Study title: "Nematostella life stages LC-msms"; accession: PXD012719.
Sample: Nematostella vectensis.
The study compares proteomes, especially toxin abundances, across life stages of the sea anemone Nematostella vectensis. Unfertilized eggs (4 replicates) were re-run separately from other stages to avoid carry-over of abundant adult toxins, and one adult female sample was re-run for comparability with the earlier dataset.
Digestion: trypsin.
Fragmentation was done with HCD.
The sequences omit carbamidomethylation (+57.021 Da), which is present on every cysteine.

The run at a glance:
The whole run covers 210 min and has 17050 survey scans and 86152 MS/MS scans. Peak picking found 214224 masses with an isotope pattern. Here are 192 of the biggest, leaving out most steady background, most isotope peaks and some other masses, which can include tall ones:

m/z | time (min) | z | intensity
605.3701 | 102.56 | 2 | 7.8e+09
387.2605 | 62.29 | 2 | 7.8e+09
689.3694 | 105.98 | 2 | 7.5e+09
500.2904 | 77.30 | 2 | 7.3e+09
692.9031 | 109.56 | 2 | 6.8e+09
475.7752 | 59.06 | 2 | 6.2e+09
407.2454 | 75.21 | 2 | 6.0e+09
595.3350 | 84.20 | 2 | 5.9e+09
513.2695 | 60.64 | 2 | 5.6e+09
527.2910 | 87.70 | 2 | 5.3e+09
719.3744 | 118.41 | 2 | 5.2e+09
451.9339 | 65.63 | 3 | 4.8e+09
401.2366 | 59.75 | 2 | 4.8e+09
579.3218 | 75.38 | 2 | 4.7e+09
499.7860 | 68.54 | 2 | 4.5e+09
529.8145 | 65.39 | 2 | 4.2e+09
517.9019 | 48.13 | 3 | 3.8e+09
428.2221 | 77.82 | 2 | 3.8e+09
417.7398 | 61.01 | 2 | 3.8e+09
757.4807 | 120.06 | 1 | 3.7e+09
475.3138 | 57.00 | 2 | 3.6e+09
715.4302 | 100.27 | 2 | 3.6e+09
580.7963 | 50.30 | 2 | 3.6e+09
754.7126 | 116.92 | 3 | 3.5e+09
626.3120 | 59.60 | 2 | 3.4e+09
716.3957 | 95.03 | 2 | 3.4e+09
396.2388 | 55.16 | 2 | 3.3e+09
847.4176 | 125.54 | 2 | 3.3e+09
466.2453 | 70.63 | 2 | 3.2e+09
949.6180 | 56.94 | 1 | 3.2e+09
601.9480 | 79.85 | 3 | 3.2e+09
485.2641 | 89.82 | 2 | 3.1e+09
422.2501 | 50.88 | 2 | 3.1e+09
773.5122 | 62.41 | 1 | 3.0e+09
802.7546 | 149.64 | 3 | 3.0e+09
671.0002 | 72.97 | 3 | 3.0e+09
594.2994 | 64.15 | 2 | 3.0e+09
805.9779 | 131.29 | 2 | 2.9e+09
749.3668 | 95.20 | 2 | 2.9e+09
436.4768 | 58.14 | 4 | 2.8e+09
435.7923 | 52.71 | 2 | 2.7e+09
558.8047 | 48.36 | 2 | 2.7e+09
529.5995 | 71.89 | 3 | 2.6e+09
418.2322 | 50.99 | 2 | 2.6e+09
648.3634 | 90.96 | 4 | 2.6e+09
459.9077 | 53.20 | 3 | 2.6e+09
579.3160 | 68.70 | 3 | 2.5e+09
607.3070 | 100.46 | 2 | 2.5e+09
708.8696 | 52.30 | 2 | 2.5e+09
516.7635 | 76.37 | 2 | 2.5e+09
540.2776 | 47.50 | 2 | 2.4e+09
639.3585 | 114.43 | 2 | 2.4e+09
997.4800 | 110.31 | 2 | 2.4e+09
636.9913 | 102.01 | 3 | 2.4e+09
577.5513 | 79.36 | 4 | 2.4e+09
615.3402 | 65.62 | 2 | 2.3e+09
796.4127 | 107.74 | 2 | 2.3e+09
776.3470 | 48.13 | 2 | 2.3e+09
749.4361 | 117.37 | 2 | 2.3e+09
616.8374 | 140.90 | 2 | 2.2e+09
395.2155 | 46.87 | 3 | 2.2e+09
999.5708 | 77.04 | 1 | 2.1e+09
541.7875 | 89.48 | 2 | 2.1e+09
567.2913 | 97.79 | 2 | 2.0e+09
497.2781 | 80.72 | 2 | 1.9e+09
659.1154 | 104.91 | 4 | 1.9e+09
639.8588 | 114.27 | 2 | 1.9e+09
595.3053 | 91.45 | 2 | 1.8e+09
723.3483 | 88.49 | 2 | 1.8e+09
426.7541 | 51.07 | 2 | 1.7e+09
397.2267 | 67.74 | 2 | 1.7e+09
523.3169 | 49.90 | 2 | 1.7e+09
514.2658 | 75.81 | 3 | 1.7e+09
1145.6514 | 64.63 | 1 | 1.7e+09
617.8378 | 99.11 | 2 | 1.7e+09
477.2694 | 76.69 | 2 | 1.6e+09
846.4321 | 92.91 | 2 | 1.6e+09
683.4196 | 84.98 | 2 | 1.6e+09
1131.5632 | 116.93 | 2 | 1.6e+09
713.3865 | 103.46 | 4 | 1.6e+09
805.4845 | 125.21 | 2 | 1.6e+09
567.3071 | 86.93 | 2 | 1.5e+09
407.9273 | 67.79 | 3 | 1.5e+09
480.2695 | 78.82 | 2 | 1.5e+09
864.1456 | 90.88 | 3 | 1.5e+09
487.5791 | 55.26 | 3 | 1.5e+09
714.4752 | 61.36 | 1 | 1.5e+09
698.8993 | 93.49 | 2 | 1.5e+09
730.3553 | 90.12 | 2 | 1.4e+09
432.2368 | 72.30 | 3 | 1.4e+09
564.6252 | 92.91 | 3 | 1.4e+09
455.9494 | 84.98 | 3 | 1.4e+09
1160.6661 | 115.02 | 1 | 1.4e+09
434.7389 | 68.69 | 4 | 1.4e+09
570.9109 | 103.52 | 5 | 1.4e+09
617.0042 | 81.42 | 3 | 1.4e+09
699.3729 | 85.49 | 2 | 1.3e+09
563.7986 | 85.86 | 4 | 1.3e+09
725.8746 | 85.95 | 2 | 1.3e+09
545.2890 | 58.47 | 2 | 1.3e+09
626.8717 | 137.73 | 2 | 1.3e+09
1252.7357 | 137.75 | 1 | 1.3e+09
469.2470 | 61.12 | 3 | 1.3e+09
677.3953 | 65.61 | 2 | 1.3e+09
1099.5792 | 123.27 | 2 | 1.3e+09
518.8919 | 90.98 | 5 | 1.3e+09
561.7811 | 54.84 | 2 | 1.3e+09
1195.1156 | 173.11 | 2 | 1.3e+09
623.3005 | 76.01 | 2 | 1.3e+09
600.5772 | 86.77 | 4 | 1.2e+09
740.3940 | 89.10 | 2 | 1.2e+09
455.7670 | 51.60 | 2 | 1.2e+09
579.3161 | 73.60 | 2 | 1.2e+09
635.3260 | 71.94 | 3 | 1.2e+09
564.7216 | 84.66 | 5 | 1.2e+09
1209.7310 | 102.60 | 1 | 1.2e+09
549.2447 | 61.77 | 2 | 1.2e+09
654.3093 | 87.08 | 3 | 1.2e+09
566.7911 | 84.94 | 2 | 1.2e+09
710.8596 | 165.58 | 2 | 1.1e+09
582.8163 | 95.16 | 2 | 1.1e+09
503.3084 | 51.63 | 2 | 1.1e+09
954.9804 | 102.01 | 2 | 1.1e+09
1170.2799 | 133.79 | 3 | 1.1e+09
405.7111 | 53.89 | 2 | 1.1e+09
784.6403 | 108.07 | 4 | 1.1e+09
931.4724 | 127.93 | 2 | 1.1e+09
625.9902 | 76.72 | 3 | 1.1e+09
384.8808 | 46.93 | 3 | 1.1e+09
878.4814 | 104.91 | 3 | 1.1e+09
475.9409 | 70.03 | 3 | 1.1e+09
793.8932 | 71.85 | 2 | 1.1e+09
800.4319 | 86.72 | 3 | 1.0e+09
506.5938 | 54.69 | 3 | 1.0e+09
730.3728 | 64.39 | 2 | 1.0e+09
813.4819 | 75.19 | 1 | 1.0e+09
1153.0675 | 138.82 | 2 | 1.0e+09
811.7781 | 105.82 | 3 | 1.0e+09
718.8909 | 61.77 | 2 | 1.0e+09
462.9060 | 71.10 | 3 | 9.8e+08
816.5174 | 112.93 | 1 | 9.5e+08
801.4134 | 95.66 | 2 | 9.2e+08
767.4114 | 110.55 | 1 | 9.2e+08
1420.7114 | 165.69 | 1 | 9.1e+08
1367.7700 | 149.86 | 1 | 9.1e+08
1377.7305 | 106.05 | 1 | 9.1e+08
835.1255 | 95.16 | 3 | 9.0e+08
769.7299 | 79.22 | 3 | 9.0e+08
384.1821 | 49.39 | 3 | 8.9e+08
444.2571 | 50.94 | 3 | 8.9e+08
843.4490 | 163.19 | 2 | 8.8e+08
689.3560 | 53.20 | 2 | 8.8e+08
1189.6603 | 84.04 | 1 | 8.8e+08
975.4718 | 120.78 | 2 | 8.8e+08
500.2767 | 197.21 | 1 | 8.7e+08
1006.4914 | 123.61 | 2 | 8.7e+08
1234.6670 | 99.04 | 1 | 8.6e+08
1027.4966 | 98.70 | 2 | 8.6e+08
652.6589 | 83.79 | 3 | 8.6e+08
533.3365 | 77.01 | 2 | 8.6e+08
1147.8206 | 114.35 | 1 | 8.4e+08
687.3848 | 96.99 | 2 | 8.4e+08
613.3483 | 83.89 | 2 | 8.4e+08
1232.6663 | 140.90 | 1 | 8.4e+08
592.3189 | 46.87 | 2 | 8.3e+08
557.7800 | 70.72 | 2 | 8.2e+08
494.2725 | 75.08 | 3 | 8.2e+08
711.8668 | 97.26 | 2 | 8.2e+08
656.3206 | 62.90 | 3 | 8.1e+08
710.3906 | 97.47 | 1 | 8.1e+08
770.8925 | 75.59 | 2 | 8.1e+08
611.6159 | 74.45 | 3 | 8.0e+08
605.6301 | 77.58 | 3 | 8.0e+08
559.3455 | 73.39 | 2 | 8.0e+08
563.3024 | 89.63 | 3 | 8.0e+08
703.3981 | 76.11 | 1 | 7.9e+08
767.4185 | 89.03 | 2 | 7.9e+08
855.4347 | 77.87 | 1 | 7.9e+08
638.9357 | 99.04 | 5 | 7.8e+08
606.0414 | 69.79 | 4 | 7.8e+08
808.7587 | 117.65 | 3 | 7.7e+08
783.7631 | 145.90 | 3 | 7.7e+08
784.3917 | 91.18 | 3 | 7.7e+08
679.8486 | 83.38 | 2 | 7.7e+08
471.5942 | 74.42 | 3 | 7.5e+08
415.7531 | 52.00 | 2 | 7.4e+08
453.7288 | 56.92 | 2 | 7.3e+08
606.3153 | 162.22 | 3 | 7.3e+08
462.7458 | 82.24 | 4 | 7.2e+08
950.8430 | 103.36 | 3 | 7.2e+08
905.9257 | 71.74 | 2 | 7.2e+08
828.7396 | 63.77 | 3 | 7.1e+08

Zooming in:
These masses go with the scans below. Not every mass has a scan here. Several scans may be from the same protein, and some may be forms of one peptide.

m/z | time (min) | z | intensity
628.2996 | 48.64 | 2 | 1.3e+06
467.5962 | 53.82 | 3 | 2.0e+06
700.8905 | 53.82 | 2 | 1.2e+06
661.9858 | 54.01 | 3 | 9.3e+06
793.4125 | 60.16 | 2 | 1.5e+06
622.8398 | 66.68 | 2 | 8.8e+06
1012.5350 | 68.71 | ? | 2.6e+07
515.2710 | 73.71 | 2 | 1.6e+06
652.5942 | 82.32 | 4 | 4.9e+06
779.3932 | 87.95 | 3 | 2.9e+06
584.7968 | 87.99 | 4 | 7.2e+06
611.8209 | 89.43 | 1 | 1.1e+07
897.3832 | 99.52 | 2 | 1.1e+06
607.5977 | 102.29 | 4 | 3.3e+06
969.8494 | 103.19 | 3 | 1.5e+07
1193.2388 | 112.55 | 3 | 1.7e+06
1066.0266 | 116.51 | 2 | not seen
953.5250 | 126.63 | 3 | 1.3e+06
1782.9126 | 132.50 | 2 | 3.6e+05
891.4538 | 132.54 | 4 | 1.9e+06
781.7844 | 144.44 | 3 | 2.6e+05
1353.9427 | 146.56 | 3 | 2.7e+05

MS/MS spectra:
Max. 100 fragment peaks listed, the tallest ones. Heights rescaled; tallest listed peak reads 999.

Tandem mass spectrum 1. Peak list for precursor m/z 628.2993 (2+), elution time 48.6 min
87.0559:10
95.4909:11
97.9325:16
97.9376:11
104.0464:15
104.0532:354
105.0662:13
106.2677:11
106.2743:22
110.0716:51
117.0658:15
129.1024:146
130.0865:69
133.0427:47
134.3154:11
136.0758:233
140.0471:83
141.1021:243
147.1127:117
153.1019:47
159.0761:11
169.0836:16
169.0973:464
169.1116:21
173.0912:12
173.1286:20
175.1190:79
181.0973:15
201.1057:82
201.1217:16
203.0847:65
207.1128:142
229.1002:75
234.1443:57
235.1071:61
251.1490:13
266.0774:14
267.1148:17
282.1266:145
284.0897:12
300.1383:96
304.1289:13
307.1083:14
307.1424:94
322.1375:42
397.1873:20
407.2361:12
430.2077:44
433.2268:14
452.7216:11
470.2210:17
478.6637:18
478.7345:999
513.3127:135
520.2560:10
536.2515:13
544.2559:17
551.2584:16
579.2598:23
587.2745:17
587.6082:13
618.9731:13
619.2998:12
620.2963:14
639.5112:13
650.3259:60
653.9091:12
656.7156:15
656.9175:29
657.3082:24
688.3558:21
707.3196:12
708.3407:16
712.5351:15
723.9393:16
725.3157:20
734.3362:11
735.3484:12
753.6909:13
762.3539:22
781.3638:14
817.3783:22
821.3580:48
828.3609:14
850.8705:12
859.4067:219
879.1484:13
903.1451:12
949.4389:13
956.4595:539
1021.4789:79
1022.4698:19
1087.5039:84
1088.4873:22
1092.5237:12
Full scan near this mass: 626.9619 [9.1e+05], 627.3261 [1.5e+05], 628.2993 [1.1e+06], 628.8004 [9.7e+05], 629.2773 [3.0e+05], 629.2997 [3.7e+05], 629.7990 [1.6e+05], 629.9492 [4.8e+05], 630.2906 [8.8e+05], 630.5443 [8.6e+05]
Annotated peaks: 147.1127 y1 +K, 307.1424 y2 +C, 520.2560 y4 +NV, 762.3539 y6 +NQ, 859.4067 y7 +P, 430.2077 y7(2+), 956.4595 y8 +P, 478.7345 y8(2+), 1087.5039 y9 +M, 544.2559 y9(2+), 169.0973 b2 +AP, 300.1383 b3 +M, 397.1873 b4 +P, 129.1024 y1-H2O, 130.0865 y1-NH3, 470.2210 y8-NH3(2+), 282.1266 b3-H2O, 141.1021 a2, 619.2998 p-H2O(2+), 201.1057 int PM-CO, 229.1002 int PM, 551.2584 int PPNQN, 650.3259 int PPNQNV, 87.0559 Imm-N, 104.0532 Imm-M, 133.0427 Imm-C(cam)
Candidate: APMPPNQNVCK
Estimated probability: 0.99
Next best: none in contention
Source protein: Dolichyl-diphosphooligosaccharide--protein glycosyltransferase subunit 2 (NEMVEDRAFT_v1g245416, A7SI16)

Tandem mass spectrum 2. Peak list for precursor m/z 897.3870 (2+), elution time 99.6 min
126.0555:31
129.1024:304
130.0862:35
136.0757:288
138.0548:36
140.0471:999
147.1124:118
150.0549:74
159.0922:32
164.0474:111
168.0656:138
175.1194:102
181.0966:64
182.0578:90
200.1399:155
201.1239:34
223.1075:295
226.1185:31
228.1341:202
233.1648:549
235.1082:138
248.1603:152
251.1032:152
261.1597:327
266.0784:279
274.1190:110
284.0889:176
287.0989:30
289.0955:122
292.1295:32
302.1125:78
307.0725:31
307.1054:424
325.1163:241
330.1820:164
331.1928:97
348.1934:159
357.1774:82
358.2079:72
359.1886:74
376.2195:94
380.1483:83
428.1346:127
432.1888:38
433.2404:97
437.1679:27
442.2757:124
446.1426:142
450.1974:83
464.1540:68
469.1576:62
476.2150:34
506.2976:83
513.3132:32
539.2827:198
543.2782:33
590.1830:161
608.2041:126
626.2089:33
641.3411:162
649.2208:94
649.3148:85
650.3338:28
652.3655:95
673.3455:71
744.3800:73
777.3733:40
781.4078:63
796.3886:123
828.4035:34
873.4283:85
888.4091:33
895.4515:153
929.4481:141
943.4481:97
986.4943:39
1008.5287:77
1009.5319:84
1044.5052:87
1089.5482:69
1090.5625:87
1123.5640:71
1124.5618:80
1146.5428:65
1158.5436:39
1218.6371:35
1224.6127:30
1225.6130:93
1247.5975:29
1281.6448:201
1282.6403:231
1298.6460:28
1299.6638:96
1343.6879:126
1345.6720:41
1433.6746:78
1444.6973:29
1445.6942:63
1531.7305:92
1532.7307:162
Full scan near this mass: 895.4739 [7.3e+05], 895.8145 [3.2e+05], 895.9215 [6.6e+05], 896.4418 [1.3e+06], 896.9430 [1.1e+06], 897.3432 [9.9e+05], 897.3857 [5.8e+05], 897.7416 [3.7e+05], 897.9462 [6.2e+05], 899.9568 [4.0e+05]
Annotated peaks: 175.1194 y1 +R, 442.2757 y4 +PGL, 513.3132 y5 +A, 673.3455 y6 +C, 744.3800 y7 +A, 873.4283 y8 +E, 986.4943 y9 +L, 1146.5428 y10 +C, 1247.5975 y11 +T, 302.1125 b2 +DW, 274.1190 a2, 159.0922 Imm-W
Candidate: DWEDTCLEACAPGLR isolated at M+1
Estimated probability: 0.90
Next best: none in contention
Source protein: Xylulose kinase (NEMVEDRAFT_v1g179731, A7RMC9)

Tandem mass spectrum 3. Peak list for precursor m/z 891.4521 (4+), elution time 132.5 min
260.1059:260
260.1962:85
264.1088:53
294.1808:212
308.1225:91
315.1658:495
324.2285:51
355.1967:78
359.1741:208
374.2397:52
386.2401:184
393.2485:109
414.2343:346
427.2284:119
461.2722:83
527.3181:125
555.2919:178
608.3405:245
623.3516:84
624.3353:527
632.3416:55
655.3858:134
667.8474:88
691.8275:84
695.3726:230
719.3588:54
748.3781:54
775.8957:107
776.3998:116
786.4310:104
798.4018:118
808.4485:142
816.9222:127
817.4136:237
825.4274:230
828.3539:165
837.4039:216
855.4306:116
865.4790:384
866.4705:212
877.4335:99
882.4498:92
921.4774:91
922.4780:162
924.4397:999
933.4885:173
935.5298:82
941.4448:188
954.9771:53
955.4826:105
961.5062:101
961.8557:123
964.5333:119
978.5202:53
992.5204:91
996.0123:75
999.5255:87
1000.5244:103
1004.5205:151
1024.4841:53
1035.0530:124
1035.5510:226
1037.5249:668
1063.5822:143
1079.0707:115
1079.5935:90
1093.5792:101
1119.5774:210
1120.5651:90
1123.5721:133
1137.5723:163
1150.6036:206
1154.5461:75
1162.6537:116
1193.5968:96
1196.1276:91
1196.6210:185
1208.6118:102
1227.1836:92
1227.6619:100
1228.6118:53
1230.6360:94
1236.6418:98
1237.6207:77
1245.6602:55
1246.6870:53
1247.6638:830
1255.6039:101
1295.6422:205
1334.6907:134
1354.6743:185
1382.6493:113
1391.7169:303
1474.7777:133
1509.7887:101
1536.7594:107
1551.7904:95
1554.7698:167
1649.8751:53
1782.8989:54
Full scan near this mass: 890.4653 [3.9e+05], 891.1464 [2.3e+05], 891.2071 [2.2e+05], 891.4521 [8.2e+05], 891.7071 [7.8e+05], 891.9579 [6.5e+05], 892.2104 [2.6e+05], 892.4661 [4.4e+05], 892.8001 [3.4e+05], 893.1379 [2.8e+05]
Annotated peaks: 294.1808 y2 +FK, 393.2485 y3 +V, 608.3405 y5 +NT, 837.4039 y7 +ND, 924.4397 y8 +S, 1037.5249 y9 +I, 1150.6036 y10 +L, 1247.6638 y11 +P, 624.3353 y11(2+), 1334.6907 y12 +S, 667.8474 y12(2+), 1391.7169 y13 +G, 1554.7698 y14 +Y, 315.1658 b3 +SLN, 414.2343 b4 +V, 527.3181 b5 +L, 1255.6039 b11, 1354.6743 b12 +V, 775.8957 b14(2+) +PV, 1649.8751 b15 +V, 825.4274 b15(2+), 954.9771 b17(2+) +MQ, 1004.5205 b18(2+) +V, 1230.6360 y11-NH3, 1536.7594 y14-H2O, 816.9222 b15-NH3(2+), 882.4498 b16-NH3(2+), 996.0123 b18-NH3(2+), 386.2401 a4, 260.1059 int MQ, 308.1225 int YGS, 324.2285 int PLI, 355.1967 int GSPL, 359.1741 int VMQ, 555.2919 int PVVMQ, 776.3998 b14(2+)+i, 955.4826 b17(2+)+i
Candidate: SLNVLSNNEFHVPVVMQVYGSPLISNDNTVFK isolated at M+1
Estimated probability: 0.85
Next best: SLNVLSNNEFHVPVVMQ[Deamidated]VYGSPLISNDNTVFK (0.10)
A deamidated peptide is hard to tell from a heavier isotope of the unmodified one.
Source protein: Dolichyl-diphosphooligosaccharide--protein glycosyltransferase subunit 2 (NEMVEDRAFT_v1g245416, A7SI16)

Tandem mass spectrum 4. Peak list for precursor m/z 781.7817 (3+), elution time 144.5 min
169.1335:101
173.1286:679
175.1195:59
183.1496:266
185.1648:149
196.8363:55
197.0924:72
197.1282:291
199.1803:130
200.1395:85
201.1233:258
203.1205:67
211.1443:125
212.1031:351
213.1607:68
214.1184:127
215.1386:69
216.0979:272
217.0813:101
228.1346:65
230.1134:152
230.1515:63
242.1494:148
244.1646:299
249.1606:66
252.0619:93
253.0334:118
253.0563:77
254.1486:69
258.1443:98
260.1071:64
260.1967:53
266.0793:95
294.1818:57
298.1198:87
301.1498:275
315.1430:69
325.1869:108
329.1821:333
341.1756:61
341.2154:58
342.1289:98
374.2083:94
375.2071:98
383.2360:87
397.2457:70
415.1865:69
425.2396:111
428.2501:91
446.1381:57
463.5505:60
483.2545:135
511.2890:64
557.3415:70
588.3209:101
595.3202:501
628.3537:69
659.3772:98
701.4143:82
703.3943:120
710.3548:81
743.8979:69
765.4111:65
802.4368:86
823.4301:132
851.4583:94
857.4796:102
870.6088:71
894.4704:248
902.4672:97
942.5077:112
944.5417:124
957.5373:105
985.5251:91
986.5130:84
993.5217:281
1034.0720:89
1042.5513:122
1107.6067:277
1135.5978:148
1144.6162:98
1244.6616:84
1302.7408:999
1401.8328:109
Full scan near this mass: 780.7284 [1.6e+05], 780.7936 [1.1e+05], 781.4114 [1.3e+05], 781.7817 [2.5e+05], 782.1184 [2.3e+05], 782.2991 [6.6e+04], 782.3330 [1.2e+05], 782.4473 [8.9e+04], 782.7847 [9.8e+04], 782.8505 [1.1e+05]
Annotated peaks: 383.2360 y3 +HVK, 595.3202 y5 +PD, 710.3548 y6 +D, 823.4301 y7 +L, 894.4704 y8 +A, 993.5217 y9 +V, 1302.7408 y12 +PVL, 1401.8328 y13 +V, 701.4143 y13(2+), 230.1134 b3 +ASA, 301.1498 b4 +A, 942.5077 b10, 212.1031 b3-H2O, 483.2545 b6-H2O, 329.1821 int LSQ, 341.2154 int QLV, 428.2501 int SQLV
Candidate: ASAALSLSQLVPVLVALDPDHVK
Estimated probability: 0.90
Next best: none in contention
Source protein: DUF3730 domain-containing protein (NEMVEDRAFT_v1g211371, A7SF91)

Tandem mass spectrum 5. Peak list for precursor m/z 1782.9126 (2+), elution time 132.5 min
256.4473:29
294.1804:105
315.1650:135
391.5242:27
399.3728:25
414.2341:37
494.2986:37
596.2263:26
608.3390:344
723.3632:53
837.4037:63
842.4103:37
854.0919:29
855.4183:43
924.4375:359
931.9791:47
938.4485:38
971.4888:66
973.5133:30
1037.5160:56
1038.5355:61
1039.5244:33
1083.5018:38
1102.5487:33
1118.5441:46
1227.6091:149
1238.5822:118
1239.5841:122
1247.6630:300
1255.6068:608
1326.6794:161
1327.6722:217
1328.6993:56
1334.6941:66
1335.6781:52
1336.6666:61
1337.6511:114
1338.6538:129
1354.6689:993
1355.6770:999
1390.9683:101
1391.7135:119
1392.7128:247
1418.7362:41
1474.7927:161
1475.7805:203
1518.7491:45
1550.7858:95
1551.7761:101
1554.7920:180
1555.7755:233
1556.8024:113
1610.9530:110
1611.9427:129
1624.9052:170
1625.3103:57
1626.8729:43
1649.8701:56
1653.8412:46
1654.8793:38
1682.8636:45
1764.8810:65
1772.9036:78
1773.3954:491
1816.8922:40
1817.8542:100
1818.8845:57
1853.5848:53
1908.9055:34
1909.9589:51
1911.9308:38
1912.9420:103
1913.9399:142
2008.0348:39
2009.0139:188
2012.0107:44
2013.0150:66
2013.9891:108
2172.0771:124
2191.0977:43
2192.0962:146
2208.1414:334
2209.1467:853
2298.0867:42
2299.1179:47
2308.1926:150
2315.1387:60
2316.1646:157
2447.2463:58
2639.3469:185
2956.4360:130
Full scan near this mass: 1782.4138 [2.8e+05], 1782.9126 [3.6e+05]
Annotated peaks: 294.1804 y2 +FK, 494.2986 y4 +TV, 608.3390 y5 +N, 723.3632 y6 +D, 837.4037 y7 +N, 924.4375 y8 +S, 1037.5160 y9 +I, 1247.6630 y11 +PL, 1334.6941 y12 +S, 1391.7135 y13 +G, 1554.7920 y14 +Y, 1653.8412 y15 +V, 1913.9399 y17 +MQ[Deamidated], 2013.0150 y18 +V, 2209.1467 y20 +PV, 2308.1926 y21 +V, 1518.7491 y27(2+), 315.1650 b3 +SLN, 414.2341 b4 +V, 971.4888 b9, 1118.5441 b10 +F, 1255.6068 b11 +H, 1354.6689 b12 +V, 1550.7858 b14 +PV, 1649.8701 b15 +V, 1909.9589 b17 +MQ[Deamidated], 2009.0139 b18 +V, 2172.0771 b19 +Y, 2316.1646 b21 +GS, 2639.3469 b24 +PLI, 1764.8810 y16-H2O, 2191.0977 y20-H2O, 2192.0962 y20-NH3, 1238.5822 b11-NH3, 1336.6666 b12-H2O, 1337.6511 b12-NH3, 2298.0867 b21-H2O, 2299.1179 b21-NH3, 1227.6091 a11, 1326.6794 a12, 1772.9036 p-H2O(2+), 1773.3954 p-NH3(2+), 1239.5841 b11-NH3+i, 1327.6722 a12+i, 1338.6538 b12-NH3+i, 1355.6770 b12+i, 1392.7128 y13+i, 1551.7761 b14+i
Candidate: SLNVLSNNEFHVPVVMQ[Deamidated]VYGSPLISNDNTVFK isolated at M+2
Estimated probability: 0.90
Next best: none in contention
Source protein: Dolichyl-diphosphooligosaccharide--protein glycosyltransferase subunit 2 (NEMVEDRAFT_v1g245416, A7SI16)

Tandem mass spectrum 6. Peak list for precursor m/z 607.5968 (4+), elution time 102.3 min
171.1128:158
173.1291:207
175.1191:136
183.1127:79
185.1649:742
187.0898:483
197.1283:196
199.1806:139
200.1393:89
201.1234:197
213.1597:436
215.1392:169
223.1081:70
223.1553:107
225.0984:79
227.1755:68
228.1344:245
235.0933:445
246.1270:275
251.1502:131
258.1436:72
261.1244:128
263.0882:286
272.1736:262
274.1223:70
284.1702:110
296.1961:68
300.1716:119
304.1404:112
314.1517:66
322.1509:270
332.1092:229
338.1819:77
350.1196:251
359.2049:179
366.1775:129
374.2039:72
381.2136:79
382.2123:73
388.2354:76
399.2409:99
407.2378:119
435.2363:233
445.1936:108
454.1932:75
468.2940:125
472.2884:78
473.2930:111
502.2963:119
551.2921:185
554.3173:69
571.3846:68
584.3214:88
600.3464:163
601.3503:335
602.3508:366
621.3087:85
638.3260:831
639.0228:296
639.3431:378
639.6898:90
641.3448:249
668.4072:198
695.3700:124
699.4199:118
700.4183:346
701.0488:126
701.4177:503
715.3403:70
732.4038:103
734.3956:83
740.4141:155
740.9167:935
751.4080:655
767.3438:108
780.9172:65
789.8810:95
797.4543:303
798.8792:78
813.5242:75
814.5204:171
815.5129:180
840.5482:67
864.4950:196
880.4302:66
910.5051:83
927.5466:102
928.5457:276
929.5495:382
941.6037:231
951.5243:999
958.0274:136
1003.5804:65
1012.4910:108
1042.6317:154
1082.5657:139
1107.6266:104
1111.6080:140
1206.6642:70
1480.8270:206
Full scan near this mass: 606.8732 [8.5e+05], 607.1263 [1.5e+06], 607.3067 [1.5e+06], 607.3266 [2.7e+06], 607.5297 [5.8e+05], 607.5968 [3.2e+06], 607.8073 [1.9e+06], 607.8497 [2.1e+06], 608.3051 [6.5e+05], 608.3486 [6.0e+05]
Annotated peaks: 1107.6266 y10, 554.3173 y10(2+), 1480.8270 y13 +PYL, 740.9167 y13(2+), 797.4543 y14(2+) +I, 958.0274 y17(2+) +PSH, 639.0228 y17(3+), 701.0488 y18(3+) +W, 213.1597 b2 +VI, 1206.6642 b10, 258.1436 y2-NH3, 602.3508 y11-NH3(2+), 732.4038 y13-NH3(2+), 928.5457 b8-H2O, 185.1649 a2, 304.1404 int PSH-H2O, 322.1509 int PSH, 338.1819 int SHI, 435.2363 int PSHI, 929.5495 b8-H2O+i
Candidate: VILWPSHIPYLPRPPSIANQK isolated at M+1
Estimated probability: 0.75
Next best: anything else (0.25)
Source protein: Prolyl 4-hydroxylase alpha subunit Fe(2+) 2OG dioxygenase domain-containing protein (NEMVEDRAFT_v1g240746, A7RUA0), if the peptide is right

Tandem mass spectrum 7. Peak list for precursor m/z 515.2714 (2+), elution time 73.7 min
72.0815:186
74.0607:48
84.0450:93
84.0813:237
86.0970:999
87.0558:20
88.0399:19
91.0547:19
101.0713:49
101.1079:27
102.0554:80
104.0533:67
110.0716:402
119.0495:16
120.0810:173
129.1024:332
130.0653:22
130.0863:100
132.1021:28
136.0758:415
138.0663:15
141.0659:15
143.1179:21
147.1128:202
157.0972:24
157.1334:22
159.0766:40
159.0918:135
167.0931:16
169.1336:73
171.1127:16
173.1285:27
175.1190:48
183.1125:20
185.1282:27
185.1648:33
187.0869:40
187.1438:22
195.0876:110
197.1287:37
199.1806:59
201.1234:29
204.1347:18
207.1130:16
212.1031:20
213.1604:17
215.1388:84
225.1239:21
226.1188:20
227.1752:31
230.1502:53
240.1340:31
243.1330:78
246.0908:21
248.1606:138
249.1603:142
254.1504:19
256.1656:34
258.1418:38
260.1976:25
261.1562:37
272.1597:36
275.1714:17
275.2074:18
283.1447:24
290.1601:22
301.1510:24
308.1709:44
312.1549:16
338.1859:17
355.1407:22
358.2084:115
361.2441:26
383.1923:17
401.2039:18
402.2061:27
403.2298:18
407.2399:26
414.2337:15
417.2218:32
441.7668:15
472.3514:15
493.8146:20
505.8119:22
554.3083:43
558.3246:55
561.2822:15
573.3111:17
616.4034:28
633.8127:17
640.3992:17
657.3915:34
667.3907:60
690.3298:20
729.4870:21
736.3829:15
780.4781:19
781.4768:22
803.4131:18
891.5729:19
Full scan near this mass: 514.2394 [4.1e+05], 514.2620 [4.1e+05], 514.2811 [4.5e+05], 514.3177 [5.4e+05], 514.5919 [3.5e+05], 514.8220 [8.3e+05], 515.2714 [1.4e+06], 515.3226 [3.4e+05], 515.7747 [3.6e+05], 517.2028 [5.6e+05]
Annotated peaks: 147.1128 y1 +K, 261.1562 y2 +N, 358.2084 y3 +P, 558.3246 y5 +SL, 657.3915 y6 +V, 129.1024 y1-H2O, 130.0863 y1-NH3, 355.1407 b3-H2O, 102.0554 a1, 159.0766 a2, 72.0815 Imm-V, 84.0450 Imm-E-H2O, 84.0813 Imm-K-NH3, 86.0970 Imm-L/I, 87.0558 Imm-N, 101.1079 Imm-K, 159.0918 Imm-W
Candidate: EGWVSLPNK
Estimated probability: 0.98
Next best: none in contention
Source protein: non-specific serine/threonine protein kinase (NEMVEDRAFT_v1g135014, A7SW93)
Further peaks fit a co-eluting peptide: HGIVFLITK, 2+, precursor 514.32. Ions: 195.0876 b2, 248.1606 y2, 308.1709 b3, 361.2441 y3, 407.2399 b4, 554.3083 b5, 667.3907 b6, 780.4781 b7

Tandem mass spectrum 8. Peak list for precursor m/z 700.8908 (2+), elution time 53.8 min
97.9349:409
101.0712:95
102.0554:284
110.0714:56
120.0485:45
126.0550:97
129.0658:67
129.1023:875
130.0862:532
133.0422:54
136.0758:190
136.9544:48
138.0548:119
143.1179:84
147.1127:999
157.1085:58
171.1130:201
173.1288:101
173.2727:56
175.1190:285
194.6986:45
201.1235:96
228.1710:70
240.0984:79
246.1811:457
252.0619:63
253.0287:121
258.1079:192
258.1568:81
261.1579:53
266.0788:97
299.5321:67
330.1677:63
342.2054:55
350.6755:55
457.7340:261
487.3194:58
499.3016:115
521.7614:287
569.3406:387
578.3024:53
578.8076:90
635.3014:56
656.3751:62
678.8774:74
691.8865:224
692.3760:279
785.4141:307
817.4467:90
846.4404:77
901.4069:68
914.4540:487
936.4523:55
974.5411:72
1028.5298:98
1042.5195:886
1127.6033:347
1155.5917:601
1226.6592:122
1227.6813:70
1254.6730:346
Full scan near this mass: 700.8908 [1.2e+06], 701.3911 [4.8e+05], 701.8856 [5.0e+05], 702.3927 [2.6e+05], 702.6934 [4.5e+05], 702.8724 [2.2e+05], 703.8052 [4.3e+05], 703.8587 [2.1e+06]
Annotated peaks: 147.1127 y1 +K, 246.1811 y2 +V, 487.3194 y4 +QL, 258.1568 b2 +RT, 569.3406 b5 +PTI, 656.3751 b6 +S, 785.4141 b7 +E, 914.4540 b8 +E, 457.7340 b8(2+), 1042.5195 b9 +Q, 521.7614 b9(2+), 1155.5917 b10 +L, 578.3024 b10(2+), 1254.6730 b11 +V, 129.1023 y1-H2O, 130.0862 y1-NH3, 228.1710 y2-H2O, 1226.6592 y11-H2O, 1127.6033 a10, 691.8865 p-H2O(2+), 692.3760 p-NH3(2+), 173.1288 int IS-CO, 201.1235 int IS, 240.0984 int EQ-H2O, 258.1079 int EQ, 330.1677 int ISE, 101.0712 Imm-Q, 102.0554 Imm-E
Candidate: RTPTISEEQLVK
Estimated probability: 0.99
Next best: none in contention
Source protein: Dolichyl-diphosphooligosaccharide--protein glycosyltransferase subunit 2 (NEMVEDRAFT_v1g245416, A7SI16)

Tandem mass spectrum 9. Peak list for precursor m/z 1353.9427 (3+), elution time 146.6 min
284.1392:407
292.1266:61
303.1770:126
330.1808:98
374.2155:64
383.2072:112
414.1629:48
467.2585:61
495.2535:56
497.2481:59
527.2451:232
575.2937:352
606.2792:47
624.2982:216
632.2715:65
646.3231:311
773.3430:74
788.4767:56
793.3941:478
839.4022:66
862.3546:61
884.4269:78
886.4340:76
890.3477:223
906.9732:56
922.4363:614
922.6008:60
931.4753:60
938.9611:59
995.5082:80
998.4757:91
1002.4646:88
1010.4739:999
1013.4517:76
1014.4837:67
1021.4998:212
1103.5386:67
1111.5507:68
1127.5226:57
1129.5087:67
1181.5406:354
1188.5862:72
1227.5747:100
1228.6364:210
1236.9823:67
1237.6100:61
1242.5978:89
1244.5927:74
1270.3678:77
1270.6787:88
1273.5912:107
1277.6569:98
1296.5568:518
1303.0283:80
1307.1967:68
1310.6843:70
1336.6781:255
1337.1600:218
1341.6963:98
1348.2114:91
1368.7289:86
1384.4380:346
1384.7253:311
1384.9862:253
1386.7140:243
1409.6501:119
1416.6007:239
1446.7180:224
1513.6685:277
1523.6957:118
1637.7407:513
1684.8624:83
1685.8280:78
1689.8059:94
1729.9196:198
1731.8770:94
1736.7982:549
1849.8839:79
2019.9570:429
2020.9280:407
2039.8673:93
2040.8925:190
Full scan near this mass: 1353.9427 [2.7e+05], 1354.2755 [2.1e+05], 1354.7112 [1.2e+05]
Annotated peaks: 303.1770 y3 +AGR, 374.2155 y4 +A, 575.2937 y6 +NS, 646.3231 y7 +A, 793.3941 y8 +F, 922.4363 y9 +E, 1021.4998 y10 +V, 1181.5406 y11 +C, 1296.5568 y12 +D, 1409.6501 y13 +L, 1523.6957 y14 +N, 1637.7407 y15 +N, 1736.7982 y16 +V, 2019.9570 y18 +PW, 1010.4739 y18(2+), 1273.5912 y23(2+), 495.2535 b4, 624.2982 b5 +E, 884.4269 b7 +PY, 1013.4517 b8 +E, 1127.5226 b10 +GG, 1513.6685 b13 +QEE, 2039.8673 b18, 330.1808 b3-H2O, 284.1392 int PW, 383.2072 int PWV, 414.1629 int PSDN, 497.2481 int PWVN, 527.2451 int PSDNI, 632.2715 int PYEGGQ
Candidate: FSLFEPYEGGQEEPSDNIPWVNNLDCVEFANSAAGR isolated at M+1
Estimated probability: 0.98
Next best: none in contention
Source protein: Prolyl 4-hydroxylase alpha subunit Fe(2+) 2OG dioxygenase domain-containing protein (NEMVEDRAFT_v1g240746, A7RUA0)

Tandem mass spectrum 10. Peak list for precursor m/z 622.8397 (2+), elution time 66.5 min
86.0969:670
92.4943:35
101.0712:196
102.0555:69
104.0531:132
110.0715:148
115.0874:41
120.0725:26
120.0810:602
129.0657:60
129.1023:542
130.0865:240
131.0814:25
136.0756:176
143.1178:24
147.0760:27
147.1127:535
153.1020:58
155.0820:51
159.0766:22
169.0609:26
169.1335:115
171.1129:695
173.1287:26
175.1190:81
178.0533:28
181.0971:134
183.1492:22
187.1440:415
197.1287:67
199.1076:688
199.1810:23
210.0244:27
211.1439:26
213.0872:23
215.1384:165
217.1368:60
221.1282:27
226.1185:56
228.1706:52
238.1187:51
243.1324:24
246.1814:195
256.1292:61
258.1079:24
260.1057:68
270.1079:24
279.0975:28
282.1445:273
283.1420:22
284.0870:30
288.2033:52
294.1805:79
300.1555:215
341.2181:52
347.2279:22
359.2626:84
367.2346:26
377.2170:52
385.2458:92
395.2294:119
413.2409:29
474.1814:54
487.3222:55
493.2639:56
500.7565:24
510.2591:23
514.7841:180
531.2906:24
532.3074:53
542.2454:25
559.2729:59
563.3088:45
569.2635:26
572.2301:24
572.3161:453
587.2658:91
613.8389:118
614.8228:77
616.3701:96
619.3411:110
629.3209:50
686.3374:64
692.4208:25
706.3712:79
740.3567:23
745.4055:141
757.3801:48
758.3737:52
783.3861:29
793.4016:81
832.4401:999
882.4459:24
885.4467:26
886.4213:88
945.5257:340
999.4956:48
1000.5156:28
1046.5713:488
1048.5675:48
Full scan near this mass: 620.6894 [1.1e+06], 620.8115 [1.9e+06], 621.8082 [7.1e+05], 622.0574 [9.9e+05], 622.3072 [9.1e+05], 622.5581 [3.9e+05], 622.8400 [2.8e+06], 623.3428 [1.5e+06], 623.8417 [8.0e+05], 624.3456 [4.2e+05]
Relative to scan 8, this peptide measures about 156.10 Da lighter. Recurring here: that scan's y1, y2 and y4. Shifted by that mass: scan 8's b5 to 413.2409 (b4 here), b7 to 629.3209 (b6 here), b9 to 886.4213 (b8 here), b10 to 999.4956 (b9 here).
Annotated peaks: 147.1127 y1 +K, 246.1814 y2 +V, 359.2626 y3 +L, 487.3222 y4 +Q, 616.3701 y5 +E, 745.4055 y6 +E, 832.4401 y7 +S, 945.5257 y8 +I, 1046.5713 y9 +T, 572.3161 y10(2+) +P, 199.1076 b2 +TP, 300.1555 b3 +T, 413.2409 b4 +I, 629.3209 b6 +SE, 886.4213 b8 +EQ, 999.4956 b9 +L, 129.1023 y1-H2O, 130.0865 y1-NH3, 228.1706 y2-H2O, 514.7841 y9-H2O(2+), 563.3088 y10-H2O(2+), 181.0971 b2-H2O, 282.1445 b3-H2O, 395.2294 b4-H2O, 171.1129 a2, 385.2458 a4, 613.8389 p-H2O(2+), 187.1440 int TI-CO, 197.1287 int TI-H2O, 215.1384 int TI, 258.1079 int EQ, 341.2181 int QLV, 474.1814 int SEEQ, 86.0969 Imm-L/I, 101.0712 Imm-Q, 102.0555 Imm-E
Candidate: TPTISEEQLVK
Estimated probability: 0.99
Next best: none in contention
Source protein: Dolichyl-diphosphooligosaccharide--protein glycosyltransferase subunit 2 (NEMVEDRAFT_v1g245416, A7SI16)

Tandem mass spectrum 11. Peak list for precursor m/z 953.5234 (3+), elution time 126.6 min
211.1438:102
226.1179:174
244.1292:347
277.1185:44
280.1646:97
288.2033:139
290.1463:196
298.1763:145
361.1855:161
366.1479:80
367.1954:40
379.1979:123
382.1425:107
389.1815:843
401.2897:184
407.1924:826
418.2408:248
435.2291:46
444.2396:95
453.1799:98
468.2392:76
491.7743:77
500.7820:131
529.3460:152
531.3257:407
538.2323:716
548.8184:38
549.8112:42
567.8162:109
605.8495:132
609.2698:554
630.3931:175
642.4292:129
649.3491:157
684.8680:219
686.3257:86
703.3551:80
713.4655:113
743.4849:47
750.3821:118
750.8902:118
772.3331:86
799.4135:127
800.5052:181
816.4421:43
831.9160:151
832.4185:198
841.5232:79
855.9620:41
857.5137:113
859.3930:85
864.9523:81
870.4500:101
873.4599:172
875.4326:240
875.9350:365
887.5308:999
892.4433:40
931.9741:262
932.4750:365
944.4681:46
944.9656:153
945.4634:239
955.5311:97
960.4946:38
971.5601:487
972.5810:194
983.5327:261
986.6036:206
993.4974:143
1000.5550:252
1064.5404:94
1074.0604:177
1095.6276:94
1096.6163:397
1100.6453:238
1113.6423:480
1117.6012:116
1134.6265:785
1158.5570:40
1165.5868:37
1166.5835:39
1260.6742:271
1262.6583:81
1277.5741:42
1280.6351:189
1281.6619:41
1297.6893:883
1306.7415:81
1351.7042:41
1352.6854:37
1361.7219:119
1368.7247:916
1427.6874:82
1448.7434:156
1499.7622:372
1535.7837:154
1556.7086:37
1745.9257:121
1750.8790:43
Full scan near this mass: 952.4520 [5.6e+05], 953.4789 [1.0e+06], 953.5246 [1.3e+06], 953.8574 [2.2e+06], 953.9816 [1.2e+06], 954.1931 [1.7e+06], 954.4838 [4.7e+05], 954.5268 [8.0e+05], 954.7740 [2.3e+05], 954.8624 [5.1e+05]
Annotated peaks: 288.2033 y2 +LR, 401.2897 y3 +L, 529.3460 y4 +Q, 642.4292 y5 +L, 713.4655 y6 +A, 800.5052 y7 +S, 887.5308 y8 +S, 986.6036 y9 +V, 1100.6453 y10 +N, 1260.6742 y11 +C, 1361.7219 y12 +T, 1448.7434 y13 +S, 1535.7837 y14 +S, 1745.9257 y16 +PL, 873.4599 y16(2+), 703.3551 b7, 816.4421 b8 +I, 444.2396 b9(2+) +A, 1000.5550 b10 +I, 500.7820 b10(2+), 1113.6423 b11 +L, 605.8495 b12(2+) +P, 864.9523 y16-NH3(2+), 686.3257 b7-NH3, 799.4135 b8-NH3, 870.4500 b9-NH3, 435.2291 b9-H2O(2+), 983.5327 b10-NH3, 491.7743 b10-H2O(2+), 1095.6276 b11-H2O, 1096.6163 b11-NH3, 548.8184 b11-NH3(2+), 1306.7415 b13-NH3, 1064.5404 b21-H2O(2+), 280.1646 int PLS-H2O, 298.1763 int PLS
Candidate: QGSPPHVIAILPLSSTCNVSSALQLLR
Estimated probability: 0.99
Next best: none in contention
Source protein: Pre-rRNA-processing protein TSR1 homolog (NEMVEDRAFT_v1g170367, A7SGF5)

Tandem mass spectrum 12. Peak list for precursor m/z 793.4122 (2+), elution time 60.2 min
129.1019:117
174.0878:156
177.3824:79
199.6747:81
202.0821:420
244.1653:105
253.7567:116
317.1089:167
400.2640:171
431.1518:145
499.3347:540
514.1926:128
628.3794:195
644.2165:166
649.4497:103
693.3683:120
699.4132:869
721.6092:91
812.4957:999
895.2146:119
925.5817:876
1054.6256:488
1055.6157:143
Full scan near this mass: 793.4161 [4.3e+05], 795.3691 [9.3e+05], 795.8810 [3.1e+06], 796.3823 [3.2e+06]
Annotated peaks: 244.1653 y2 +PK, 400.2640 y3 +R, 499.3347 y4 +V, 628.3794 y5 +E, 699.4132 y6 +A, 812.4957 y7 +I, 925.5817 y8 +I, 1054.6256 y9 +E, 202.0821 b2 +NS, 317.1089 b3 +D, 431.1518 b4 +N, 129.1019 y1-H2O, 514.1926 b5-H2O, 644.2165 b6-NH3, 174.0878 a2
Candidate: NSDNTEIIAEVRPK
Estimated probability: 0.99
Next best: none in contention
Source protein: Prolyl 4-hydroxylase alpha subunit Fe(2+) 2OG dioxygenase domain-containing protein (NEMVEDRAFT_v1g240746, A7RUA0)

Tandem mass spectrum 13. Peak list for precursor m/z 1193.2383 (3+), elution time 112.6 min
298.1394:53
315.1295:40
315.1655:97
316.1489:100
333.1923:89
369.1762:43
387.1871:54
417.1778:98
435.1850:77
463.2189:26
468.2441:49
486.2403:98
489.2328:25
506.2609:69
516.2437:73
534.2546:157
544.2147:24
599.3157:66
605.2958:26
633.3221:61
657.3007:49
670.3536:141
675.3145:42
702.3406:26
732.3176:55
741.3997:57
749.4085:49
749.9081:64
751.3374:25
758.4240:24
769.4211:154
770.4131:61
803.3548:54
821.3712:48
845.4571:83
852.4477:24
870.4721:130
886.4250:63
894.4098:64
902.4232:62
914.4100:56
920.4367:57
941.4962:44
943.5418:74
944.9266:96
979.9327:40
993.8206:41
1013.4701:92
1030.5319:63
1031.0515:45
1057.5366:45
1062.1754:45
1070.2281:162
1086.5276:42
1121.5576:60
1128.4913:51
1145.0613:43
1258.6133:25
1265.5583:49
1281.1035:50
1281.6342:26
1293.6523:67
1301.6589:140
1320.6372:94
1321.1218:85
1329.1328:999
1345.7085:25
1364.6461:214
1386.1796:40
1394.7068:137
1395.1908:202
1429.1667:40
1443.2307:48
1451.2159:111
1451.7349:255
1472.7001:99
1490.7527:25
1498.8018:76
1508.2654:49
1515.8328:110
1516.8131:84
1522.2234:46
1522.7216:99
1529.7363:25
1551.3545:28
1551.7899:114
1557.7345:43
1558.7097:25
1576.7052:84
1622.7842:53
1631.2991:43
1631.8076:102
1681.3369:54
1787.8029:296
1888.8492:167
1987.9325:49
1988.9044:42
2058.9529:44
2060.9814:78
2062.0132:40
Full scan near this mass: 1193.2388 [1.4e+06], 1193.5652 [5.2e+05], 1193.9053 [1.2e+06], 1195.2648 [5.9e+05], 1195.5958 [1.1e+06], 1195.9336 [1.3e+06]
Annotated peaks: 751.3374 y6, 914.4100 y7 +Y, 1013.4701 y8 +V, 1128.4913 y9 +D, 1265.5583 y10 +H, 1364.6461 y11 +V, 1576.7052 y13 +PD, 1787.8029 y15 +PN, 894.4098 y15(2+), 1888.8492 y16 +T, 944.9266 y16(2+), 1987.9325 y17 +V, 2058.9529 y18 +A, 1086.5276 y19(2+) +L, 1329.1328 y23(2+), 1429.1667 y25(2+) +EA, 1472.7001 y26(2+) +S, 1522.2234 y27(2+) +V, 435.1850 b4, 534.2546 b5 +V, 633.3221 b6 +V, 920.4367 b9 +SEA, 1558.7097 y13-H2O, 1320.6372 y23-NH3(2+), 417.1778 b4-H2O, 516.2437 b5-H2O, 702.3406 b7-H2O, 902.4232 b9-H2O, 506.2609 a5, 298.1394 int EAP, 316.1489 int SEV, 387.1871 int VSEA, 463.2189 int FSEV, 599.3157 int PPYQL, 670.3536 int PPYQLA, 1522.7216 y27(2+)+i
Candidate: AFSEVVSEAPPYQLAVTPNPDVHDVYNTMTER isolated at M+1
Estimated probability: 0.98
Next best: none in contention
Source protein: Xylulose kinase (NEMVEDRAFT_v1g179731, A7RMC9)

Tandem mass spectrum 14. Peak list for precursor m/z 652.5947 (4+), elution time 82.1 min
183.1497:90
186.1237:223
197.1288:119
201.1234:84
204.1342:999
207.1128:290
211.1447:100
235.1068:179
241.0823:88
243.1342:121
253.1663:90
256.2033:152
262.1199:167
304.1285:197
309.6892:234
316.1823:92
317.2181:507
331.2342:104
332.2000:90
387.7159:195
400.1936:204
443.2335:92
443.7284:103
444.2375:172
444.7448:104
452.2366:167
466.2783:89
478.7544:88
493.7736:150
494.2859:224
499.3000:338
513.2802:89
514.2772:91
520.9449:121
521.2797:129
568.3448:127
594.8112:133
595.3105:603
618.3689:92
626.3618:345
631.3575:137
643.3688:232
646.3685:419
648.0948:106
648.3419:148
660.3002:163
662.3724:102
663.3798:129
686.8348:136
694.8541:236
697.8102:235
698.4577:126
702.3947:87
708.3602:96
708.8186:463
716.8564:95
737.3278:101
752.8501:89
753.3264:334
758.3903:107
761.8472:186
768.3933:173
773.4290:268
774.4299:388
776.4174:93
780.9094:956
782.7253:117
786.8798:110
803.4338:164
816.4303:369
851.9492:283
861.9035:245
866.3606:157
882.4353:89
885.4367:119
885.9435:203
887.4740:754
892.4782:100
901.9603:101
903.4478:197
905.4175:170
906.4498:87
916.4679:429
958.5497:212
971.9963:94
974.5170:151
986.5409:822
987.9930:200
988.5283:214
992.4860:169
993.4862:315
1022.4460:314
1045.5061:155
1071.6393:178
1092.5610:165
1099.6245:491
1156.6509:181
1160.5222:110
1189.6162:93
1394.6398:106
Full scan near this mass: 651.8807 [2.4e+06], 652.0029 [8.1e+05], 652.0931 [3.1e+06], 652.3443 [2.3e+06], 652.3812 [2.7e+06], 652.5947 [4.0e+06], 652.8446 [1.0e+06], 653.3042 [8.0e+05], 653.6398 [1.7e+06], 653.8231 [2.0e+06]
Annotated peaks: 331.2342 y3 +ALK, 631.3575 y5 +HY, 316.1823 y5(2+), 702.3947 y6 +A, 803.4338 y7 +T, 816.4303 y14(2+), 851.9492 y15(2+) +A, 916.4679 y16(2+) +E, 499.3000 b4, 646.3685 b5 +F, 774.4299 b6 +Q, 387.7159 b6(2+), 452.2366 b7(2+) +E, 974.5170 b8 +A, 780.9094 b13(2+), 901.9603 b15(2+) +LE, 987.9930 b17(2+) +TA, 782.7253 b20(3+) +HYA, 971.9963 y17-NH3(2+), 1045.5061 y18-NH3(2+), 253.1663 b2-NH3, 443.2335 b7-H2O(2+), 443.7284 b7-NH3(2+), 478.7544 b8-H2O(2+), 514.2772 b9-H2O(2+), 618.3689 a5
Candidate: LRQTFQEAAPFRDLETAHYALK isolated at M+2
Estimated probability: 0.99
Next best: none in contention
Source protein: Dolichyl-diphosphooligosaccharide--protein glycosyltransferase subunit 2 (NEMVEDRAFT_v1g245416, A7SI16)

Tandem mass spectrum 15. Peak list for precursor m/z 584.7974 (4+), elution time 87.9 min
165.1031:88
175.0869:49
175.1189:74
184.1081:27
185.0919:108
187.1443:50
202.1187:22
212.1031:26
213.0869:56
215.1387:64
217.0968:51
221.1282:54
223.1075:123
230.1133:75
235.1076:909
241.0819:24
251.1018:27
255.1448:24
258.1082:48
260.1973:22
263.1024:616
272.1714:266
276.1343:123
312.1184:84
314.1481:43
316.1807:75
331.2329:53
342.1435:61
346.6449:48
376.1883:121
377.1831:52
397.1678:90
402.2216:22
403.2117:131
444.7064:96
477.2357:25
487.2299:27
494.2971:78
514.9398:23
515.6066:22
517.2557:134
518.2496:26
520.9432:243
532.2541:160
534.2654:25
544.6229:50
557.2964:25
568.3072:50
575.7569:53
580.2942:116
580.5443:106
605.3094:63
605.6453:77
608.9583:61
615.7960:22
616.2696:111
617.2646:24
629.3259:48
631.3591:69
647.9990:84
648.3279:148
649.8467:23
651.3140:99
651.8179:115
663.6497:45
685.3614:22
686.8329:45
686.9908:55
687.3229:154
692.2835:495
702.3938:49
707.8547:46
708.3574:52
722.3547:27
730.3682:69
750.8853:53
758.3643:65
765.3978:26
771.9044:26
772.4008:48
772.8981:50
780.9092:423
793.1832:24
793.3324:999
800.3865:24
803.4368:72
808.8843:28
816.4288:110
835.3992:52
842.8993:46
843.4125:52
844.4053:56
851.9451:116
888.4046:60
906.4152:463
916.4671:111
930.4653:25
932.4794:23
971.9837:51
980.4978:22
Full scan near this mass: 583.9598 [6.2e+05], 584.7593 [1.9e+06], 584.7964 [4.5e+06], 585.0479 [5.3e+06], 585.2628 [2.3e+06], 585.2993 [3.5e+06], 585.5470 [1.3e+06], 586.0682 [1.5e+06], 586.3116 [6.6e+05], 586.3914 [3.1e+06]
Annotated peaks: 260.1973 y2 +LK, 331.2329 y3 +A, 494.2971 y4 +Y, 631.3591 y5 +H, 316.1807 y5(2+), 702.3938 y6 +A, 803.4368 y7 +T, 402.2216 y7(2+), 932.4794 y8 +E, 780.9092 y13(2+), 520.9432 y13(3+), 816.4288 y14(2+) +A, 544.6229 y14(3+), 851.9451 y15(2+) +A, 568.3072 y15(3+), 916.4671 y16(2+) +E, 980.4978 y17(2+) +Q, 230.1133 b2 +QT, 377.1831 b3 +F, 685.3614 y6-NH3, 649.8467 y11-H2O(2+), 771.9044 y13-H2O(2+), 772.4008 y13-NH3(2+), 971.9837 y17-NH3(2+), 212.1031 b2-H2O, 213.0869 b2-NH3, 487.2299 b4-H2O, 616.2696 b5-H2O, 758.3643 b13-H2O(2+), 808.8843 b14-H2O(2+), 844.4053 b15-H2O(2+), 202.1187 a2, 580.2942 p-H2O(4+), 580.5443 p-NH3(4+), 772.8981 y13-NH3(2+)+i
Candidate: QTFQEAAPFRDLETAHYALK
Estimated probability: 0.99
Next best: none in contention
Source protein: Dolichyl-diphosphooligosaccharide--protein glycosyltransferase subunit 2 (NEMVEDRAFT_v1g245416, A7SI16)
Further peaks fit a co-eluting peptide: DFLTCEMPR, 2+, precursor 584.76. Ions: 175.1189 y1, 263.1024 b2, 272.1714 y2, 376.1883 b3, 403.2117 y3, 477.2357 b4, 532.2541 y4, 692.2835 y5, 793.3324 y6, 906.4152 y7

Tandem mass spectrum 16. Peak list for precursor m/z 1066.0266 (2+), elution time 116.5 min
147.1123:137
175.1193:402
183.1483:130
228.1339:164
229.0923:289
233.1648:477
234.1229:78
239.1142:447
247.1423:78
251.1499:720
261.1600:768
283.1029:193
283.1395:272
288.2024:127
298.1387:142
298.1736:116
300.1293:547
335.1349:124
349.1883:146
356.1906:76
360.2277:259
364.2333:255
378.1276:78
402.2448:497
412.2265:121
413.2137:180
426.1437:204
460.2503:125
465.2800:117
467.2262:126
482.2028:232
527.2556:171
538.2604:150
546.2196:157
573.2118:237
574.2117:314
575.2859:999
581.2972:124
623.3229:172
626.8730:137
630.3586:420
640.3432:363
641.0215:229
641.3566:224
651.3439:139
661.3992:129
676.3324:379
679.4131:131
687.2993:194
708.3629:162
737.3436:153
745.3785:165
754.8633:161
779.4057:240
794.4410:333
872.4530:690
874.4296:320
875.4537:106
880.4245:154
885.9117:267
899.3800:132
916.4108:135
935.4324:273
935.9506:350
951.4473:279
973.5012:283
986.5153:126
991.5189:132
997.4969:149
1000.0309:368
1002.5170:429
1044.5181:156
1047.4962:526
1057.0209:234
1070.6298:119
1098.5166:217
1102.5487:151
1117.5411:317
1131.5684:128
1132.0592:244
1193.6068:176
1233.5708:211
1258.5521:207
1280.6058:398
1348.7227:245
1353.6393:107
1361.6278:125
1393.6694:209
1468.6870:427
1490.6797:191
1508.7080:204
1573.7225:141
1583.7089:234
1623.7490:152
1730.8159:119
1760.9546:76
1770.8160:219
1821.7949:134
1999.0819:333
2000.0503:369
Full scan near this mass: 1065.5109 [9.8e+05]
Annotated peaks: 175.1193 y1 +R, 288.2024 y2 +L, 402.2448 y3 +N, 630.3586 y5 +LD, 745.3785 y6 +D, 874.4296 y7 +E, 1002.5170 y8 +K, 1117.5411 y9 +D, 1280.6058 y10 +Y, 1393.6694 y11 +L, 1508.7080 y12 +D, 754.8633 y12(2+), 1623.7490 y13 +D, 1770.8160 y14 +F, 885.9117 y14(2+), 935.4324 y15(2+) +V, 261.1600 b2 +IF, 360.2277 b3 +V, 737.3436 b6 +FDD, 233.1648 a2, 1057.0209 p-NH3(2+), 378.1276 int FDD
Candidate: IFVFDDLYDKEDLDNLR isolated at M+1
Estimated probability: 0.99
Next best: none in contention
Source protein: Prolyl 4-hydroxylase alpha subunit Fe(2+) 2OG dioxygenase domain-containing protein (NEMVEDRAFT_v1g240746, A7RUA0)

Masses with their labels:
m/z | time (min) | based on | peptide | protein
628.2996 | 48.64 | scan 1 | APMPPNQNVCK | Dolichyl-diphosphooligosaccharide--protein glycosyltransferase subunit 2 (A7SI16)
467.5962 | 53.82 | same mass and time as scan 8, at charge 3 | RTPTISEEQLVK | Dolichyl-diphosphooligosaccharide--protein glycosyltransferase subunit 2 (A7SI16)
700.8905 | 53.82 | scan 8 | RTPTISEEQLVK | Dolichyl-diphosphooligosaccharide--protein glycosyltransferase subunit 2 (A7SI16)
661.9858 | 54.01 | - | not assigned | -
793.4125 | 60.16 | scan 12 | NSDNTEIIAEVRPK | Prolyl 4-hydroxylase alpha subunit Fe(2+) 2OG dioxygenase domain-containing protein (A7RUA0)
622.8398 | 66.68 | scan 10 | TPTISEEQLVK | Dolichyl-diphosphooligosaccharide--protein glycosyltransferase subunit 2 (A7SI16)
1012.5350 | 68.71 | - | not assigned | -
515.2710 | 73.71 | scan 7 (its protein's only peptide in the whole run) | EGWVSLPNK | non-specific serine/threonine protein kinase (A7SW93) (rests on one peptide)
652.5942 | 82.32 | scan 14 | LRQTFQEAAPFRDLETAHYALK isolated at M+2 | Dolichyl-diphosphooligosaccharide--protein glycosyltransferase subunit 2 (A7SI16)
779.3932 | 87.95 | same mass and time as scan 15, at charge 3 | QTFQEAAPFRDLETAHYALK | Dolichyl-diphosphooligosaccharide--protein glycosyltransferase subunit 2 (A7SI16)
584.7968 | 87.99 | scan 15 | QTFQEAAPFRDLETAHYALK | Dolichyl-diphosphooligosaccharide--protein glycosyltransferase subunit 2 (A7SI16)
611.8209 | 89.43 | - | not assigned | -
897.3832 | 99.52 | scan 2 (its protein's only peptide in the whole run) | DWEDTCLEACAPGLR isolated at M+1 | Xylulose kinase (A7RMC9) (rests on one peptide)
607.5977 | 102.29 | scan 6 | VILWPSHIPYLPRPPSIANQK isolated at M+1 (uncertain) | Prolyl 4-hydroxylase alpha subunit Fe(2+) 2OG dioxygenase domain-containing protein (A7RUA0), if the peptide is right
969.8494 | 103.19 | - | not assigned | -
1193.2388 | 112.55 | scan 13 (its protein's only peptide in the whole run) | AFSEVVSEAPPYQLAVTPNPDVHDVYNTMTER isolated at M+1 | Xylulose kinase (A7RMC9) (rests on one peptide)
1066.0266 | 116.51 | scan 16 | IFVFDDLYDKEDLDNLR isolated at M+1 | Prolyl 4-hydroxylase alpha subunit Fe(2+) 2OG dioxygenase domain-containing protein (A7RUA0)
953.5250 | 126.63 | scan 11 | QGSPPHVIAILPLSSTCNVSSALQLLR | Pre-rRNA-processing protein TSR1 homolog (A7SGF5)
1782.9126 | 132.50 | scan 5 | SLNVLSNNEFHVPVVMQ[Deamidated]VYGSPLISNDNTVFK isolated at M+2 | Dolichyl-diphosphooligosaccharide--protein glycosyltransferase subunit 2 (A7SI16)
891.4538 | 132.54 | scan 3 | SLNVLSNNEFHVPVVMQVYGSPLISNDNTVFK isolated at M+1 | Dolichyl-diphosphooligosaccharide--protein glycosyltransferase subunit 2 (A7SI16)
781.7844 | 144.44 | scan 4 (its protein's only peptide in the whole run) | ASAALSLSQLVPVLVALDPDHVK | DUF3730 domain-containing protein (A7SF91) (rests on one peptide)
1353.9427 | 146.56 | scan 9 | FSLFEPYEGGQEEPSDNIPWVNNLDCVEFANSAAGR isolated at M+1 | Prolyl 4-hydroxylase alpha subunit Fe(2+) 2OG dioxygenase domain-containing protein (A7RUA0)

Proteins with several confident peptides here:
- Scans 1, 3, 5, 8, 10, 14 and 15: 6 peptides of Dolichyl-diphosphooligosaccharide--protein glycosyltransferase subunit 2 (NEMVEDRAFT_v1g245416, A7SI16). These scans cover residues 34-55, 62-72, 223-234 and 257-288 of its 652 residues.
- Scans 2 and 13: 2 peptides of Xylulose kinase (NEMVEDRAFT_v1g179731, A7RMC9). These scans cover residues 224-238 and 483-514 of its 524 residues.
- Scans 9, 12 and 16: 3 peptides of Prolyl 4-hydroxylase alpha subunit Fe(2+) 2OG dioxygenase domain-containing protein (NEMVEDRAFT_v1g240746, A7RUA0). These scans cover residues 98-133, 303-319 and 427-440 of its 627 residues. Scan 6 may belong here too.